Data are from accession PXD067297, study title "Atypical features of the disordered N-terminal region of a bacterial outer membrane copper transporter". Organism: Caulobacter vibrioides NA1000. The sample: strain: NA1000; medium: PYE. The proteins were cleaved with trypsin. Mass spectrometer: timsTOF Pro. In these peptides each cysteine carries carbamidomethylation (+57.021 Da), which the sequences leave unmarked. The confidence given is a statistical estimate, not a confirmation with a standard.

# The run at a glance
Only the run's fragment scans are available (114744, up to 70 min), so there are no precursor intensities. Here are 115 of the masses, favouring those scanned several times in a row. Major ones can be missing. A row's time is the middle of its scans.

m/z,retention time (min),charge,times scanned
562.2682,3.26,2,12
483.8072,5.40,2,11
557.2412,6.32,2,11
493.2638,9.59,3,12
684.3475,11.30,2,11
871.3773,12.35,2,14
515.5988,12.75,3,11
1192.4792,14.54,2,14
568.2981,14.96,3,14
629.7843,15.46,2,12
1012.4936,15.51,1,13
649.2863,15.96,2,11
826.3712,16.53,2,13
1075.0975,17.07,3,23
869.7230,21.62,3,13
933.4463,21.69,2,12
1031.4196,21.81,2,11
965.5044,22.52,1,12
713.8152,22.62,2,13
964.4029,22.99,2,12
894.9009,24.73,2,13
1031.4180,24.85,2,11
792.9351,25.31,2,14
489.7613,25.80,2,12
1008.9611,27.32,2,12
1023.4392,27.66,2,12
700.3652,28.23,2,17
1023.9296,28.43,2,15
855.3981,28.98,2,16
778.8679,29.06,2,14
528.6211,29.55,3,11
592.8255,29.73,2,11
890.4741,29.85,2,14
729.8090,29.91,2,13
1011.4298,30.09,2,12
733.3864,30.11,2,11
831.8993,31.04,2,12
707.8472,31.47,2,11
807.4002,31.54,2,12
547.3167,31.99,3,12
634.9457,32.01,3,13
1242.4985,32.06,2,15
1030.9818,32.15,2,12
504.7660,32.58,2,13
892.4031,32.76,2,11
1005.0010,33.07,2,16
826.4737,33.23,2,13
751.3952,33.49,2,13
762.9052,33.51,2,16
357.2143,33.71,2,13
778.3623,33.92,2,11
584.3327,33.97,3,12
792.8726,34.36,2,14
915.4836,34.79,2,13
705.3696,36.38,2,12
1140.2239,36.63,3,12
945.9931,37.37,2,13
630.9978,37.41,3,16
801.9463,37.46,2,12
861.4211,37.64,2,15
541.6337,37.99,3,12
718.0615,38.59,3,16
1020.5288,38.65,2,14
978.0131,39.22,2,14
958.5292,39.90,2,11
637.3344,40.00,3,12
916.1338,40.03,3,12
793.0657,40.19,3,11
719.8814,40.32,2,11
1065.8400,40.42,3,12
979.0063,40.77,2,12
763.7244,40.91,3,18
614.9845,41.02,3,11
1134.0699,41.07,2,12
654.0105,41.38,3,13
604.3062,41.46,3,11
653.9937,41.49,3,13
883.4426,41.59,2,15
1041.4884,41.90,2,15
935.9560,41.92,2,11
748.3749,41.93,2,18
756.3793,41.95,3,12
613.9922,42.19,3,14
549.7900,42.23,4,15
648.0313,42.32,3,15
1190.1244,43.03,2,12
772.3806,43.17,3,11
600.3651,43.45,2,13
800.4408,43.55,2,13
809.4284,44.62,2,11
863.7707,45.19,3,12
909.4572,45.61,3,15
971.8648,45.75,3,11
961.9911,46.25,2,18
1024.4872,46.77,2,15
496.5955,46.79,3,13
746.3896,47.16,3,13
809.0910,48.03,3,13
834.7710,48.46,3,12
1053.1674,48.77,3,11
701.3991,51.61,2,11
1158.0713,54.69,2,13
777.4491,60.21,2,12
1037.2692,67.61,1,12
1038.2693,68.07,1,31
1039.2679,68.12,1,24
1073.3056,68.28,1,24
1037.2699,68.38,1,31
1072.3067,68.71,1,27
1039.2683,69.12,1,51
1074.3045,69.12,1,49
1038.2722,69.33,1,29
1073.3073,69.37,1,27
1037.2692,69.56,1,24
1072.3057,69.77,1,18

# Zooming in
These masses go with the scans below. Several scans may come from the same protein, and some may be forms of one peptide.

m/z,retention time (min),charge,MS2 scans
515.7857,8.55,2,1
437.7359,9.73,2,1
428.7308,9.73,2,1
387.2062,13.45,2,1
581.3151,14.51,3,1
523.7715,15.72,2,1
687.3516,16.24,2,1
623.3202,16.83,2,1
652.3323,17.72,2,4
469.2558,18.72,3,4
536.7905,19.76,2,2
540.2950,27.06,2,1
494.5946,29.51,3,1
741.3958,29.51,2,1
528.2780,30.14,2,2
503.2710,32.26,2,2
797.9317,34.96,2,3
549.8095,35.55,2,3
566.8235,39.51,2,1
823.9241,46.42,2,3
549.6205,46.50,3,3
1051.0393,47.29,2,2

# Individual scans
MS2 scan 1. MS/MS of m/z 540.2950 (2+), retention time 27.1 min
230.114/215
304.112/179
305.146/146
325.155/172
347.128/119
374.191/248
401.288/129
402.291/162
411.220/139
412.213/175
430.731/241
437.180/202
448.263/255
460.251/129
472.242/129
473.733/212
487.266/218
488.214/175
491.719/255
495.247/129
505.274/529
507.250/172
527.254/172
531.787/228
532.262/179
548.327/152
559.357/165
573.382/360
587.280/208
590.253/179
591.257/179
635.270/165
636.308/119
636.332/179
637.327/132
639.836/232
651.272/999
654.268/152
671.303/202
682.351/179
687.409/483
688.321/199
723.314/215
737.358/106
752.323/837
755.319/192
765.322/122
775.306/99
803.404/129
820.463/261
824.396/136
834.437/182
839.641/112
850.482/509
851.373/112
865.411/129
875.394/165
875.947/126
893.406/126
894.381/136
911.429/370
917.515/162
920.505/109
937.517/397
Explained peaks:
mz,ion
401.288,y3
573.382,y5
687.409,y6
850.482,y7
937.517,y8
230.114,b3
460.251,y8-H2O++
590.253,b6-H2O
531.787,parent-NH3++
Potential peptides:
* AASYNTALLR (0.99)

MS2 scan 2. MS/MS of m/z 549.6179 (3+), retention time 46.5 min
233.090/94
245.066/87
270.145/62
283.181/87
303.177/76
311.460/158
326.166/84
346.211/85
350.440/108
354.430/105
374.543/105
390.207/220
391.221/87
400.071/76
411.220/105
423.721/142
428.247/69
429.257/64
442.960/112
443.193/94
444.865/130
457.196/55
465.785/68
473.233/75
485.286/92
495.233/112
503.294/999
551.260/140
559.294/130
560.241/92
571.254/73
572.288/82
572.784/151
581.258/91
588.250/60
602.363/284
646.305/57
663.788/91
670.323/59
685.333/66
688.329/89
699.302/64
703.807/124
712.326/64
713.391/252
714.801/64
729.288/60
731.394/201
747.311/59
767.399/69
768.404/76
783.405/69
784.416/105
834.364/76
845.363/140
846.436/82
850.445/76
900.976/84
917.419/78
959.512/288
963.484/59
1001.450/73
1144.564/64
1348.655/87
Explained peaks:
mz,ion
303.177,y2
390.207,y3
503.294,y4
602.363,y5
731.394,y6
846.436,y7
423.721,y7++
959.512,y8
428.247,b5
559.294,b6
688.329,b7
1144.564,b11
485.286,y4-H2O
713.391,y6-H2O
670.323,b7-H2O
783.405,b8-H2O
Potential peptides:
* TVVGAMELDEVLSQR (0.99)

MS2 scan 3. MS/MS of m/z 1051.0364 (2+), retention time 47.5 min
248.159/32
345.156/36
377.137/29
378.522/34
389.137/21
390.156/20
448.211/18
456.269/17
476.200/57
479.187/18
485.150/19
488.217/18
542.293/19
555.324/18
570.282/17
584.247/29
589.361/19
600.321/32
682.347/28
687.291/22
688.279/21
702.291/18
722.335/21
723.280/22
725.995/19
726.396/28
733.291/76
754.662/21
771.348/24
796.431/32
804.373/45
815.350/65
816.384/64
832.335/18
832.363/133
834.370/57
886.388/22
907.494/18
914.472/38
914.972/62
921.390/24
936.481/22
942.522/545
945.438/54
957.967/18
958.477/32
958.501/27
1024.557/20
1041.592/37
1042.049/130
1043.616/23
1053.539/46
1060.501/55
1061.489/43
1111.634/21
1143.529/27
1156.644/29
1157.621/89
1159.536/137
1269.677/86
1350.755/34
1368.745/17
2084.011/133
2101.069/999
Explained peaks:
mz,ion
248.159,y2
589.361,y5
942.522,y8
1041.592,y9
1156.644,y10
345.156,b3
476.200,b4
733.291,b6
832.363,b7
945.438,b8
1060.501,b9
1159.536,b10
1024.557,y9-NH3
1350.755,y12-H2O
815.350,b7-NH3
804.373,a7
1042.049,parent-H2O++
2101.069,parent
488.217,internal MEQV
Potential peptides:
* VNMMEQVLDVPQQEVITK (0.99)

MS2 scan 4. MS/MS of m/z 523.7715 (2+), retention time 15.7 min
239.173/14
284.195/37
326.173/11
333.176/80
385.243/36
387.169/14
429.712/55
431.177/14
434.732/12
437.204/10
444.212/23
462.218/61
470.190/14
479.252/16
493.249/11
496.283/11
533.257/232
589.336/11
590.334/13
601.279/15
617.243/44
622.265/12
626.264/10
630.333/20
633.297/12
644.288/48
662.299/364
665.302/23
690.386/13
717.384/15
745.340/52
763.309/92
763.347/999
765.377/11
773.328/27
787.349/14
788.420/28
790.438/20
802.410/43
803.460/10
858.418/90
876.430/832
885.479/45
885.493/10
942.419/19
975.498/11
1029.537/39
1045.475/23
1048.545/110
Explained peaks:
mz,ion
333.176,y3
462.218,y4
533.257,y5
662.299,y6
763.347,y7
876.430,y8
975.498,y9
284.195,b3
385.243,b4
444.212,y4-H2O
644.288,y6-H2O
745.340,y7-H2O
858.418,y8-H2O
429.712,y8-H2O++
479.252,y9-H2O++
431.177,internal TEAE
Potential peptides:
* AVITEAEGEK (0.99)

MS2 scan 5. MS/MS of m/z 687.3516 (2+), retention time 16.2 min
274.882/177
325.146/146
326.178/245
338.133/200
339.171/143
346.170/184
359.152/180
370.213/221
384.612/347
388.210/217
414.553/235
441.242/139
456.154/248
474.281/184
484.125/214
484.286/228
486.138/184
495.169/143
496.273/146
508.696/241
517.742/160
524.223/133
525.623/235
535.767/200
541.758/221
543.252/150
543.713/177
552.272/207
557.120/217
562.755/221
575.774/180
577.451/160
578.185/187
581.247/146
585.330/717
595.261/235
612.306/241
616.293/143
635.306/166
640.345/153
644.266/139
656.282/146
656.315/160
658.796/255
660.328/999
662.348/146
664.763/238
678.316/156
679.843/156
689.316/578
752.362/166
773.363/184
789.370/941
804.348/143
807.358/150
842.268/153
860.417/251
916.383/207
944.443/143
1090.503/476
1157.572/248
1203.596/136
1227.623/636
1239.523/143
Against scan 4, the neutral mass is about 327.16 Da heavier. Moved by the same mass: that scan's y3 to 660.328 (y6 here), y4 to 789.370 (y7 here), y5 to 860.417 (y8 here), y7 to 1090.503 (y10 here), y8 to 1203.596 (y11 here).
Explained peaks:
mz,ion
346.170,y3
660.328,y6
789.370,y7
860.417,y8
1090.503,y10
1203.596,y11
585.330,b6
1227.623,b12
496.273,b5-H2O
Potential peptides:
* AVITEAEGEKQAQ (0.99)

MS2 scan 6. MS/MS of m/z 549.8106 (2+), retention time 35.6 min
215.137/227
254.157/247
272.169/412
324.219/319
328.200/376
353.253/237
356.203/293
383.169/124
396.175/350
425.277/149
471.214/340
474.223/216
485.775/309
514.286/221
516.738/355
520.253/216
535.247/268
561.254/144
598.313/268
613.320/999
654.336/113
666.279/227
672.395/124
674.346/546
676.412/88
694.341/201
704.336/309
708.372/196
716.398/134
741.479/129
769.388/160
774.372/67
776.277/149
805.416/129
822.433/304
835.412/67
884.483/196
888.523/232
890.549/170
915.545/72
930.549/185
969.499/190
Explained peaks:
mz,ion
272.169,y2
474.223,y4
561.254,y5
674.346,y6
884.483,y8
215.137,b2
425.277,b4
254.157,y2-H2O
Potential peptides:
* TLPLLSSDPR (0.99)

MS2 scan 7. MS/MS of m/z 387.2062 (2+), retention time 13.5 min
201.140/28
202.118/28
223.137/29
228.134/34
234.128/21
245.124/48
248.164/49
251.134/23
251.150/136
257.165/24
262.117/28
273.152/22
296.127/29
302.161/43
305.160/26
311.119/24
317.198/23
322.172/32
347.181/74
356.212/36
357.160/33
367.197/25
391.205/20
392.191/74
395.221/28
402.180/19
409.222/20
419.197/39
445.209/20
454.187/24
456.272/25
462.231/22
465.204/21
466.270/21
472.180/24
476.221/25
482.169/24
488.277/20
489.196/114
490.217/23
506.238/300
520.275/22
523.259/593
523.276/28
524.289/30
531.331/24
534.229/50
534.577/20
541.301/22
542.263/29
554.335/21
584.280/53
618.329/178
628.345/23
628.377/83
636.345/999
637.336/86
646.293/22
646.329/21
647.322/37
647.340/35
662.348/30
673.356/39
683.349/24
Explained peaks: none
Potential peptides: not identified

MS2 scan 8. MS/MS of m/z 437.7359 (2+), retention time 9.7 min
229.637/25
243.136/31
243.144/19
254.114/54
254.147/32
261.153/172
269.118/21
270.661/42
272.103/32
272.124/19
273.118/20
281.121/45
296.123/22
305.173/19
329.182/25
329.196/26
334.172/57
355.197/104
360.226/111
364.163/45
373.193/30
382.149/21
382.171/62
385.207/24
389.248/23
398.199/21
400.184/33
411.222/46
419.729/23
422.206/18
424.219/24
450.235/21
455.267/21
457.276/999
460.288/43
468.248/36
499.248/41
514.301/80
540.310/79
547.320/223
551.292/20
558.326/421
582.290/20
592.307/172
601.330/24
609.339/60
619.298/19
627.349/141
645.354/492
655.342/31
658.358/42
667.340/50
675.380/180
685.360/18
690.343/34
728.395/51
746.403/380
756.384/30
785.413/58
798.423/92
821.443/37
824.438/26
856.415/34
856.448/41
Explained peaks:
mz,ion
261.153,y3
360.226,y4
457.276,y5
558.326,y6
645.354,y7
746.403,y8
243.144,y3-H2O
540.310,y6-H2O
270.661,y6-H2O++
627.349,y7-H2O
728.395,y8-H2O
400.184,b5-H2O
254.147,internal PVG
355.197,internal TPVG
385.207,internal STPV
Potential peptides:
* GATSTPVGGK (0.99)

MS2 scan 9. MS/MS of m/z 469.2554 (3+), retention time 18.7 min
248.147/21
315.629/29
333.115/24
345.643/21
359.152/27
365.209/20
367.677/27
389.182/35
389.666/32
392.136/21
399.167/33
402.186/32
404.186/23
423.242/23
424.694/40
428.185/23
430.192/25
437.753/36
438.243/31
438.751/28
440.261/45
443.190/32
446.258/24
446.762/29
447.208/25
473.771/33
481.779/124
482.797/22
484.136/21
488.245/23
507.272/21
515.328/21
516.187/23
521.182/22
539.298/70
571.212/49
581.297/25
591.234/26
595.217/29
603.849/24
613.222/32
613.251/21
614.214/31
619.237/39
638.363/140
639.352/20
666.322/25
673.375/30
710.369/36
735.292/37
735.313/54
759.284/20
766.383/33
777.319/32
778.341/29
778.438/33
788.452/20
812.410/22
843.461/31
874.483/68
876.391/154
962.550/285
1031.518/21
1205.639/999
Explained peaks:
mz,ion
440.261,y4
638.363,y6
446.258,y8++
962.550,y9
481.779,y9++
539.298,y10++
1205.639,y12
874.483,y8-NH3
437.753,y8-NH3++
Potential peptides:
* SLGADAPRPTPPAR (0.90)

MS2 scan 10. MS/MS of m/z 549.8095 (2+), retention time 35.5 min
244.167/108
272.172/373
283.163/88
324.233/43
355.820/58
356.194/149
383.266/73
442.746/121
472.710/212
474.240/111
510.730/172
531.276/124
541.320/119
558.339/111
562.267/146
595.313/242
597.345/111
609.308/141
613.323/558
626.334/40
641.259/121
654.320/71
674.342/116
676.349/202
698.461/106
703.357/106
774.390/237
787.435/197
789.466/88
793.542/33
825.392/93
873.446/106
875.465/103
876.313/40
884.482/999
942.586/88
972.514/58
Same precursor as scan 6 and at about the same time. Recurring here: that scan's y2, y6 and y8.
Explained peaks:
mz,ion
272.172,y2
474.240,y4
674.342,y6
787.435,y7
884.482,y8
442.746,y8++
613.323,internal PLLSSD
Potential peptides:
* TLPLLSSDPR (0.99)

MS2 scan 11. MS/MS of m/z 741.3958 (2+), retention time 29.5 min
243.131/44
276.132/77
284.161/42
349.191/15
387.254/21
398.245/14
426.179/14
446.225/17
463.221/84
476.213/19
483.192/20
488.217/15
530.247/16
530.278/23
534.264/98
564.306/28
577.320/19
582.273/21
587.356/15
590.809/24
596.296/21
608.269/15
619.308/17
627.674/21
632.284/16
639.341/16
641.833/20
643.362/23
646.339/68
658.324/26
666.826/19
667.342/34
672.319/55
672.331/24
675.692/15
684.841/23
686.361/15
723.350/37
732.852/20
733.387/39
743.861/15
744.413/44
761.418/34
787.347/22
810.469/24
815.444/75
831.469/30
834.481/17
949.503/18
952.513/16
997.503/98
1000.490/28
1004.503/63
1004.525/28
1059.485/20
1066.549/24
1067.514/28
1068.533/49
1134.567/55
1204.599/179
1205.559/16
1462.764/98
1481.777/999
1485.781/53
Explained peaks:
mz,ion
643.362,y6
744.413,y7
815.444,y8
952.513,y9
1067.514,y10
534.264,y10++
590.809,y11++
684.841,y13++
530.278,b5
667.342,b6
284.161,b3-H2O
1481.777,parent
Potential peptides:
* LSTIDHATGPWGVK (0.80)

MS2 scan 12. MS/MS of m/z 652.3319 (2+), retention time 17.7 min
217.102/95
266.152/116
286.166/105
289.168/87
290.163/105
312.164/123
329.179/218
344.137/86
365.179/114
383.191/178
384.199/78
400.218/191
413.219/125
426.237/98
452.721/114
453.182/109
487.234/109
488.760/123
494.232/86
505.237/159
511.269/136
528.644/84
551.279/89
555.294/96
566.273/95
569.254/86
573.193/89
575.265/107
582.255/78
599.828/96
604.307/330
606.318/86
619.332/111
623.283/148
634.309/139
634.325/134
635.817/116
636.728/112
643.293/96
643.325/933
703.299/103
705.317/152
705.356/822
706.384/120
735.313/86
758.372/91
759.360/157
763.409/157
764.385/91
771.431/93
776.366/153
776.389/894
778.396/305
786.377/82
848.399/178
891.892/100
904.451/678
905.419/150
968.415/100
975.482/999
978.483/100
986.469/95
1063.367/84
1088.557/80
Explained peaks:
mz,ion
505.237,y4
604.307,y5
705.356,y6
776.389,y7
904.451,y8
452.721,y8++
975.482,y9
1088.557,y10
329.179,b3
400.218,b4
487.234,y4-H2O
758.372,y7-H2O
759.360,y7-NH3
383.191,b4-NH3
643.325,parent-H2O++
Potential peptides:
* QSIAQATVTDNR (0.99)

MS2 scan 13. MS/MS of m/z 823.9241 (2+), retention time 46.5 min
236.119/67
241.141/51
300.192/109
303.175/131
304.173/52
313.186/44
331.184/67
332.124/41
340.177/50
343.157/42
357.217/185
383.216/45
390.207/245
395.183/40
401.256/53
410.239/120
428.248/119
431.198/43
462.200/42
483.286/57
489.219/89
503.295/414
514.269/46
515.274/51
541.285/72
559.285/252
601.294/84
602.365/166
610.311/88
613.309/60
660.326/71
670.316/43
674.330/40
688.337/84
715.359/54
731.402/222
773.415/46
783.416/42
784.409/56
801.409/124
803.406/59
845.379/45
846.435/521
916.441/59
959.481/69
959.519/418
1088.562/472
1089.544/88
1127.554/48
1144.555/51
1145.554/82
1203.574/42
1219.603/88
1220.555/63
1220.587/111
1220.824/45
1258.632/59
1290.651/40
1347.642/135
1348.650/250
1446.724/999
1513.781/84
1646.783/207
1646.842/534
Same neutral mass as scan 2, at another charge and at about the same time. Shared peaks include that scan's b11, y2, y3, y4, y5, y6, y7 and y8.
Explained peaks:
mz,ion
303.175,y2
390.207,y3
503.295,y4
602.365,y5
731.402,y6
846.435,y7
959.519,y8
1088.562,y9
1219.603,y10
610.311,y10++
1290.651,y11
1347.642,y12
674.330,y12++
1446.724,y13
773.415,y14++
300.192,b3
357.217,b4
428.248,b5
559.285,b6
688.337,b7
801.409,b8
916.441,b9
1144.555,b11
601.294,y10-H2O++
715.359,y13-NH3++
410.239,b5-H2O
541.285,b6-H2O
670.316,b7-H2O
783.416,b8-H2O
1646.842,parent
Potential peptides:
* TVVGAMELDEVLSQR (0.99)

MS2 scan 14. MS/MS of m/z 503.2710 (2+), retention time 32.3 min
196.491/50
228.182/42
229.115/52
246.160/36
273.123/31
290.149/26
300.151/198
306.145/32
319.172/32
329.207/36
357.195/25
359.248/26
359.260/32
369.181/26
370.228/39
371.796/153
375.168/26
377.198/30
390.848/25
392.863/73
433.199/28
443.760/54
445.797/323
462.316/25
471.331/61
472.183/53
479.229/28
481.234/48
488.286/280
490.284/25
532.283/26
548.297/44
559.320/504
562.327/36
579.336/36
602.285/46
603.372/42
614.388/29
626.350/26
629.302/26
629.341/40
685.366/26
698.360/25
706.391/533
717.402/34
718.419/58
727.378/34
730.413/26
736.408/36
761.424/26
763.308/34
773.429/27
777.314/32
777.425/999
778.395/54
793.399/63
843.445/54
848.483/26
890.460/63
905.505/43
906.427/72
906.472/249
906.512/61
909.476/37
Explained peaks:
mz,ion
246.160,y2
488.286,y4
559.320,y5
706.391,y6
777.425,y7
906.472,y8
229.115,b2
300.151,b3
629.302,b6-H2O
290.149,internal AFA
Potential peptides:
* VEAFAELAR (0.99)

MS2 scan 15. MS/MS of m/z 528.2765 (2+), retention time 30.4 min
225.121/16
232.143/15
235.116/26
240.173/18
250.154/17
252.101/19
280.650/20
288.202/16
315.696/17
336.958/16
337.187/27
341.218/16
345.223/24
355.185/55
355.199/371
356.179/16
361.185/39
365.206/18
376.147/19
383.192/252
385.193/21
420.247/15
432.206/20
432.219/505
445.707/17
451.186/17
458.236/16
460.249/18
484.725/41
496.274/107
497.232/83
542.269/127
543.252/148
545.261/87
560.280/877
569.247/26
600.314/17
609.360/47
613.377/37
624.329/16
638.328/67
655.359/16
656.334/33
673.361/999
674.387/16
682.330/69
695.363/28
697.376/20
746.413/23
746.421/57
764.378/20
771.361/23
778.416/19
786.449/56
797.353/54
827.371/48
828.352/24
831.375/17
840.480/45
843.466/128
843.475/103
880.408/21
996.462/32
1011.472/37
Explained peaks:
mz,ion
232.143,y2
361.185,y3
432.219,y4
560.280,y5
673.361,y6
337.187,y6++
786.449,y7
383.192,b4
496.274,b5
624.329,b6
695.363,b7
542.269,y5-H2O
543.252,y5-NH3
655.359,y6-H2O
656.334,y6-NH3
420.247,y8-H2O++
252.101,b3-H2O
355.199,a4
Potential peptides:
* (pyro)-QSAILQAEGR (0.99)

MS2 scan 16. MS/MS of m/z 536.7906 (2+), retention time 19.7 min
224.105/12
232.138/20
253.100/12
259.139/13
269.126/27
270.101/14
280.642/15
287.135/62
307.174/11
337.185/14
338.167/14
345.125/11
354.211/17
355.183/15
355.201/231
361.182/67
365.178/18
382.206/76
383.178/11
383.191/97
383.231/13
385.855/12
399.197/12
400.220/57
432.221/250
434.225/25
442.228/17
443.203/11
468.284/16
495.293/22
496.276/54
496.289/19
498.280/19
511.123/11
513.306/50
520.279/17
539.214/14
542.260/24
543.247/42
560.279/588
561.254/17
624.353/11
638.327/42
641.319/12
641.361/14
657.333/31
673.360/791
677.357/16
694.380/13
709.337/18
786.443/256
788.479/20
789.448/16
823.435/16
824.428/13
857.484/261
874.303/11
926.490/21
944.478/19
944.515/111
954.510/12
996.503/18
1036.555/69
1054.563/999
Against scan 15, the neutral mass is about 17.03 Da heavier. Recurring here: that scan's y2, y3, y4, y5, y6, y6++ and y7. Shifted by that mass: that scan's b4 to 400.220, b5 to 513.306, b6 to 641.361.
Explained peaks:
mz,ion
232.138,y2
361.182,y3
432.221,y4
560.279,y5
280.642,y5++
673.360,y6
337.185,y6++
786.443,y7
857.484,y8
944.515,y9
287.135,b3
400.220,b4
513.306,b5
641.361,b6
543.247,y5-NH3
269.126,b3-H2O
382.206,b4-H2O
383.191,b4-NH3
495.293,b5-H2O
496.276,b5-NH3
694.380,b7-H2O
823.435,b8-H2O
259.139,a3
442.228,internal LQAE
Potential peptides:
* QSAILQAEGR (0.99)

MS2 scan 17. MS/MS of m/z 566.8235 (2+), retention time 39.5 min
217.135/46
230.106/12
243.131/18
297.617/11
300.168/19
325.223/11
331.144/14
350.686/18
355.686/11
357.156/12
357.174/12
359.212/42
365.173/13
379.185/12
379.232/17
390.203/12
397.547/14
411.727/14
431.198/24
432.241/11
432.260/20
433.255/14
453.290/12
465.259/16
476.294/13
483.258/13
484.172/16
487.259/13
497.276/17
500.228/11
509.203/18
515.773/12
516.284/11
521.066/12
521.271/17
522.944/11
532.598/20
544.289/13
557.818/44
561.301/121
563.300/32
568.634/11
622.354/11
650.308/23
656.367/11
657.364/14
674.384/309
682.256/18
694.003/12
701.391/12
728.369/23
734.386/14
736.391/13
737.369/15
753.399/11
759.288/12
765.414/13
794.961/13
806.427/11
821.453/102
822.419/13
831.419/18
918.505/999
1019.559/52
Explained peaks:
mz,ion
432.260,y4
561.301,y5
674.384,y6
821.453,y7
918.505,y8
1019.559,y9
701.391,b6
656.367,y6-H2O
657.364,y6-NH3
557.818,parent-H2O++
390.203,internal FLE
487.259,internal PFLE
Potential peptides:
* LTPFLETVGR (0.99)

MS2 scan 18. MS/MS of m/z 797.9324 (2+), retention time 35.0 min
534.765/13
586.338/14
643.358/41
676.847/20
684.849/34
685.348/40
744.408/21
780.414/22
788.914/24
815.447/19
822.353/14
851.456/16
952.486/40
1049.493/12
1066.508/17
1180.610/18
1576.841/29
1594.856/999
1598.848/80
Explained peaks:
mz,ion
586.338,y5
744.408,y7
815.447,y8
952.486,y9
1180.610,y11
684.849,y13++
643.358,b6
780.414,b7
851.456,b8
788.914,parent-H2O++
1594.856,parent
685.348,y13++ M+1
Potential peptides:
* LLSTIDHATGPWGVK (0.90)

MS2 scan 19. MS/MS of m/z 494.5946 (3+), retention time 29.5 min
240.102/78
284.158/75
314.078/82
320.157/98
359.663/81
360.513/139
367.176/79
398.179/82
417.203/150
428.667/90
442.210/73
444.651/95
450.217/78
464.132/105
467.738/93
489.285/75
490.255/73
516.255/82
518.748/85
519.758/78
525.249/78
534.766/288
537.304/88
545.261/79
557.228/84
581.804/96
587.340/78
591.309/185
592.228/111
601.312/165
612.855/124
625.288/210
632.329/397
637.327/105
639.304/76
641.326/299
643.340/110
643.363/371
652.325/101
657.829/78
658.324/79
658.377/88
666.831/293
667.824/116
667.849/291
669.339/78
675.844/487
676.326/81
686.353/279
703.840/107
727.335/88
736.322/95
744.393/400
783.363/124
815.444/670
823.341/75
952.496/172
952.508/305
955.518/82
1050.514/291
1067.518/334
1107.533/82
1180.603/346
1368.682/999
Relative to scan 18, the neutral mass is about 113.09 Da lighter. The peaks in common include that scan's y7, y8, y9 and y11.
Explained peaks:
mz,ion
489.285,y4
643.363,y6
744.393,y7
815.444,y8
952.496,y9
1067.518,y10
1180.603,y11
641.326,y12++
1368.682,y13
467.738,y9-H2O++
1050.514,y10-NH3
525.249,y10-H2O++
581.804,y11-H2O++
632.329,y12-H2O++
675.844,y13-H2O++
676.326,y13-NH3++
284.158,b3-H2O
398.179,internal GPWG
Potential peptides:
* LSTIDHATGPWGVK (0.99)

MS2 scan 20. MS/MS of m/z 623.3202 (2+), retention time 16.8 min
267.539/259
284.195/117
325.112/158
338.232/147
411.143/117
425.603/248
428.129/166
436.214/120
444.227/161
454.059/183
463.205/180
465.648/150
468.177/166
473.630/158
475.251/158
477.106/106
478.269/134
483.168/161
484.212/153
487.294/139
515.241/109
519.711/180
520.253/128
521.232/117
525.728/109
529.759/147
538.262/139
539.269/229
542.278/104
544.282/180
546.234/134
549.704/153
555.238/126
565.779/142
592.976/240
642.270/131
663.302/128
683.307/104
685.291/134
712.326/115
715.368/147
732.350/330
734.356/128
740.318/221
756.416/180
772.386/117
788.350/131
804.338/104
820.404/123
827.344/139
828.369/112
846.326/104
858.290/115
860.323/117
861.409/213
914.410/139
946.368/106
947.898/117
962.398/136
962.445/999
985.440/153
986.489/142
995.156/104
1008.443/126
Against scan 4, the neutral mass is about 199.10 Da heavier. Recurring here: scan 4's b3. Moved by the same mass: scan 4's y5 to 732.350 (y7 here), y6 to 861.409 (y8 here), y7 to 962.445 (y9 here).
Explained peaks:
mz,ion
475.251,y4
732.350,y7
861.409,y8
962.445,y9
538.262,y10++
284.195,b3
515.241,y5-NH3
529.759,y10-NH3++
Potential peptides:
* AVITEAEGEKQA (0.70)

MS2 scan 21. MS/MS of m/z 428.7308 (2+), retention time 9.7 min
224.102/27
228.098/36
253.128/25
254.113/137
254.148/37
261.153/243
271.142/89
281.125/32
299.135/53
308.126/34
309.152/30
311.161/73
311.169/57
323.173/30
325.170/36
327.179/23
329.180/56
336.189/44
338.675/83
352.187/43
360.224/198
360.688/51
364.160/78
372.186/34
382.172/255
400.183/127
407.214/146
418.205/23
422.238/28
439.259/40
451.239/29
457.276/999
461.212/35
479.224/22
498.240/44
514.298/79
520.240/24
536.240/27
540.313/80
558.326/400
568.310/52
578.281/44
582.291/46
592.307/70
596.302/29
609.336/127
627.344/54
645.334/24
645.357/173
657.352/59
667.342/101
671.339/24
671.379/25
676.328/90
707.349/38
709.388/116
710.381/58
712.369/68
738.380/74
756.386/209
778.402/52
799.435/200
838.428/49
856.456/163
Compared with scan 8, the neutral mass is about 18.01 Da lighter. Shared peaks include scan 8's y3, y4, y5, y6 and y7.
Explained peaks:
mz,ion
261.153,y3
360.224,y4
457.276,y5
558.326,y6
645.357,y7
799.435,y9
299.135,b4
400.183,b5
596.302,b7
540.313,y6-H2O
627.344,y7-H2O
710.381,y8-H2O
281.125,b4-H2O
382.172,b5-H2O
479.224,b6-H2O
271.142,a4
372.186,a5
568.310,a7
856.456,parent
254.148,internal PVG
311.169,internal PVGG
Potential peptides:
* GAT(-h2o)STPVGGK (0.75)
* GATS(-h2o)TPVGGK (0.10)
The doubt is over which residue is modified.

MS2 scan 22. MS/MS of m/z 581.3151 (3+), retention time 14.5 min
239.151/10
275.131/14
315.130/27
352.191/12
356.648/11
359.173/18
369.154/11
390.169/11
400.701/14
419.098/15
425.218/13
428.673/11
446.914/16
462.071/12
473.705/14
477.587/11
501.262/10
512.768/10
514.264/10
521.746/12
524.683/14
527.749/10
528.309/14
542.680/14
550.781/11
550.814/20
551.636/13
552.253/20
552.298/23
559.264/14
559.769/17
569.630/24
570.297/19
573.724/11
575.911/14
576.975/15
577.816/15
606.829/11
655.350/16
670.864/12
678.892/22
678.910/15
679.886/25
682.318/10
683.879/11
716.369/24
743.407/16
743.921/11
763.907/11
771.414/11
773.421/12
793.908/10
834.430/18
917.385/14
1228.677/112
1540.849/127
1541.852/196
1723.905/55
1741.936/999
Explained peaks:
mz,ion
716.369,y6
550.814,y10++
1228.677,y11
678.892,y12++
1541.852,y14
514.264,b5
400.701,b8++
577.816,b11++
1741.936,parent
Potential peptides:
* AEGQKQSAILQAEGRR (0.90)

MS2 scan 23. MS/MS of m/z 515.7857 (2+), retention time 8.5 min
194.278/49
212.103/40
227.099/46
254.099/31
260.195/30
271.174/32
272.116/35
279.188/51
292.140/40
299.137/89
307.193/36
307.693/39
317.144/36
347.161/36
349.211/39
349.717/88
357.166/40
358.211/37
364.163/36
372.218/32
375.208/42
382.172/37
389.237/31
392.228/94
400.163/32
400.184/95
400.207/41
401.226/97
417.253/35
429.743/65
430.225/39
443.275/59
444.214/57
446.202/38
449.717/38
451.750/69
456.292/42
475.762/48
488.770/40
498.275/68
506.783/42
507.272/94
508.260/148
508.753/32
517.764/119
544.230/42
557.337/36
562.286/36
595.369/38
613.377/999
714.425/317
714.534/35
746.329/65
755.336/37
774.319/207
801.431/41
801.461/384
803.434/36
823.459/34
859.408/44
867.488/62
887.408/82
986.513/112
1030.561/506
Relative to scan 8, this peptide measures about 156.10 Da heavier. Shifted by that mass: that scan's y3 to 417.253 (y4 here), y5 to 613.377 (y6 here), y6 to 714.425 (y7 here), y7 to 801.461 (y8 here).
Explained peaks:
mz,ion
417.253,y4
613.377,y6
307.193,y6++
714.425,y7
801.461,y8
401.226,y8++
451.750,y9++
317.144,b4
392.228,y8-H2O++
212.103,b3-H2O
299.137,b4-H2O
400.184,b5-H2O
506.783,parent-H2O++
507.272,parent-NH3++
1030.561,parent
Potential peptides:
* GATSTPVGGKR (0.99)

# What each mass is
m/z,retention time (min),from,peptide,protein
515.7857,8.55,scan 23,GATSTPVGGKR,Protein QmcA (A0A0H3CDE5)
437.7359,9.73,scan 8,GATSTPVGGK,Protein QmcA (A0A0H3CDE5)
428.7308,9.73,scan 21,GAT(-h2o)STPVGGK (site uncertain),Protein QmcA (A0A0H3CDE5)
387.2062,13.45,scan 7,no label,-
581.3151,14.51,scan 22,AEGQKQSAILQAEGRR,Protein QmcA (A0A0H3CDE5)
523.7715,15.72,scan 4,AVITEAEGEK,Protein QmcA (A0A0H3CDE5)
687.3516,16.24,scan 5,AVITEAEGEKQAQ,Protein QmcA (A0A0H3CDE5)
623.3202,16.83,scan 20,AVITEAEGEKQA (uncertain),"Protein QmcA (A0A0H3CDE5), if the peptide is right"
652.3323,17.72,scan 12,QSIAQATVTDNR,Prolyl endopeptidase family (A0A0H3CCK4)
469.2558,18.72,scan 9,SLGADAPRPTPPAR,Protein QmcA (A0A0H3CDE5)
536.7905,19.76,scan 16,QSAILQAEGR,Protein QmcA (A0A0H3CDE5)
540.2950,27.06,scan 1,AASYNTALLR,NADPH-dependent FMN reductase family protein (A0A0H3C714)
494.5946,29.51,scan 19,LSTIDHATGPWGVK,Protein QmcA (A0A0H3CDE5)
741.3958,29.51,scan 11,LSTIDHATGPWGVK (uncertain),"Protein QmcA (A0A0H3CDE5), if the peptide is right"
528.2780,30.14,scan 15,(pyro)-QSAILQAEGR,Protein QmcA (A0A0H3CDE5)
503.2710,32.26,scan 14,VEAFAELAR,Protein QmcA (A0A0H3CDE5)
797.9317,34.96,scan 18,LLSTIDHATGPWGVK,Protein QmcA (A0A0H3CDE5)
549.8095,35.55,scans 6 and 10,TLPLLSSDPR,Prolyl endopeptidase family (A0A0H3CCK4)
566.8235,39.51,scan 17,LTPFLETVGR,Protein QmcA (A0A0H3CDE5)
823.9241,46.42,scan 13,TVVGAMELDEVLSQR,Protein QmcA (A0A0H3CDE5)
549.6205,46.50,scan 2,TVVGAMELDEVLSQR,Protein QmcA (A0A0H3CDE5)
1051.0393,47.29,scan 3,VNMMEQVLDVPQQEVITK,Protein QmcA (A0A0H3CDE5)

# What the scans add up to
- Scans 2, 3, 4, 5, 8, 9, 13, 14, 15, 16, 17, 18, 19, 21, 22 and 23: 13 peptides of Protein QmcA (CCNA_03485, A0A0H3CDE5). These scans cover residues 49-58, 60-77, 119-133, 140-154, 185-197, 201-216, 261-269 and 298-322 of its 324 residues. Scans 11 and 20 may belong here too.
- Scans 6, 10 and 12: 2 peptides of Prolyl endopeptidase family (CCNA_03801, A0A0H3CCK4). These scans cover residues 96-105 and 394-405 of its 753 residues.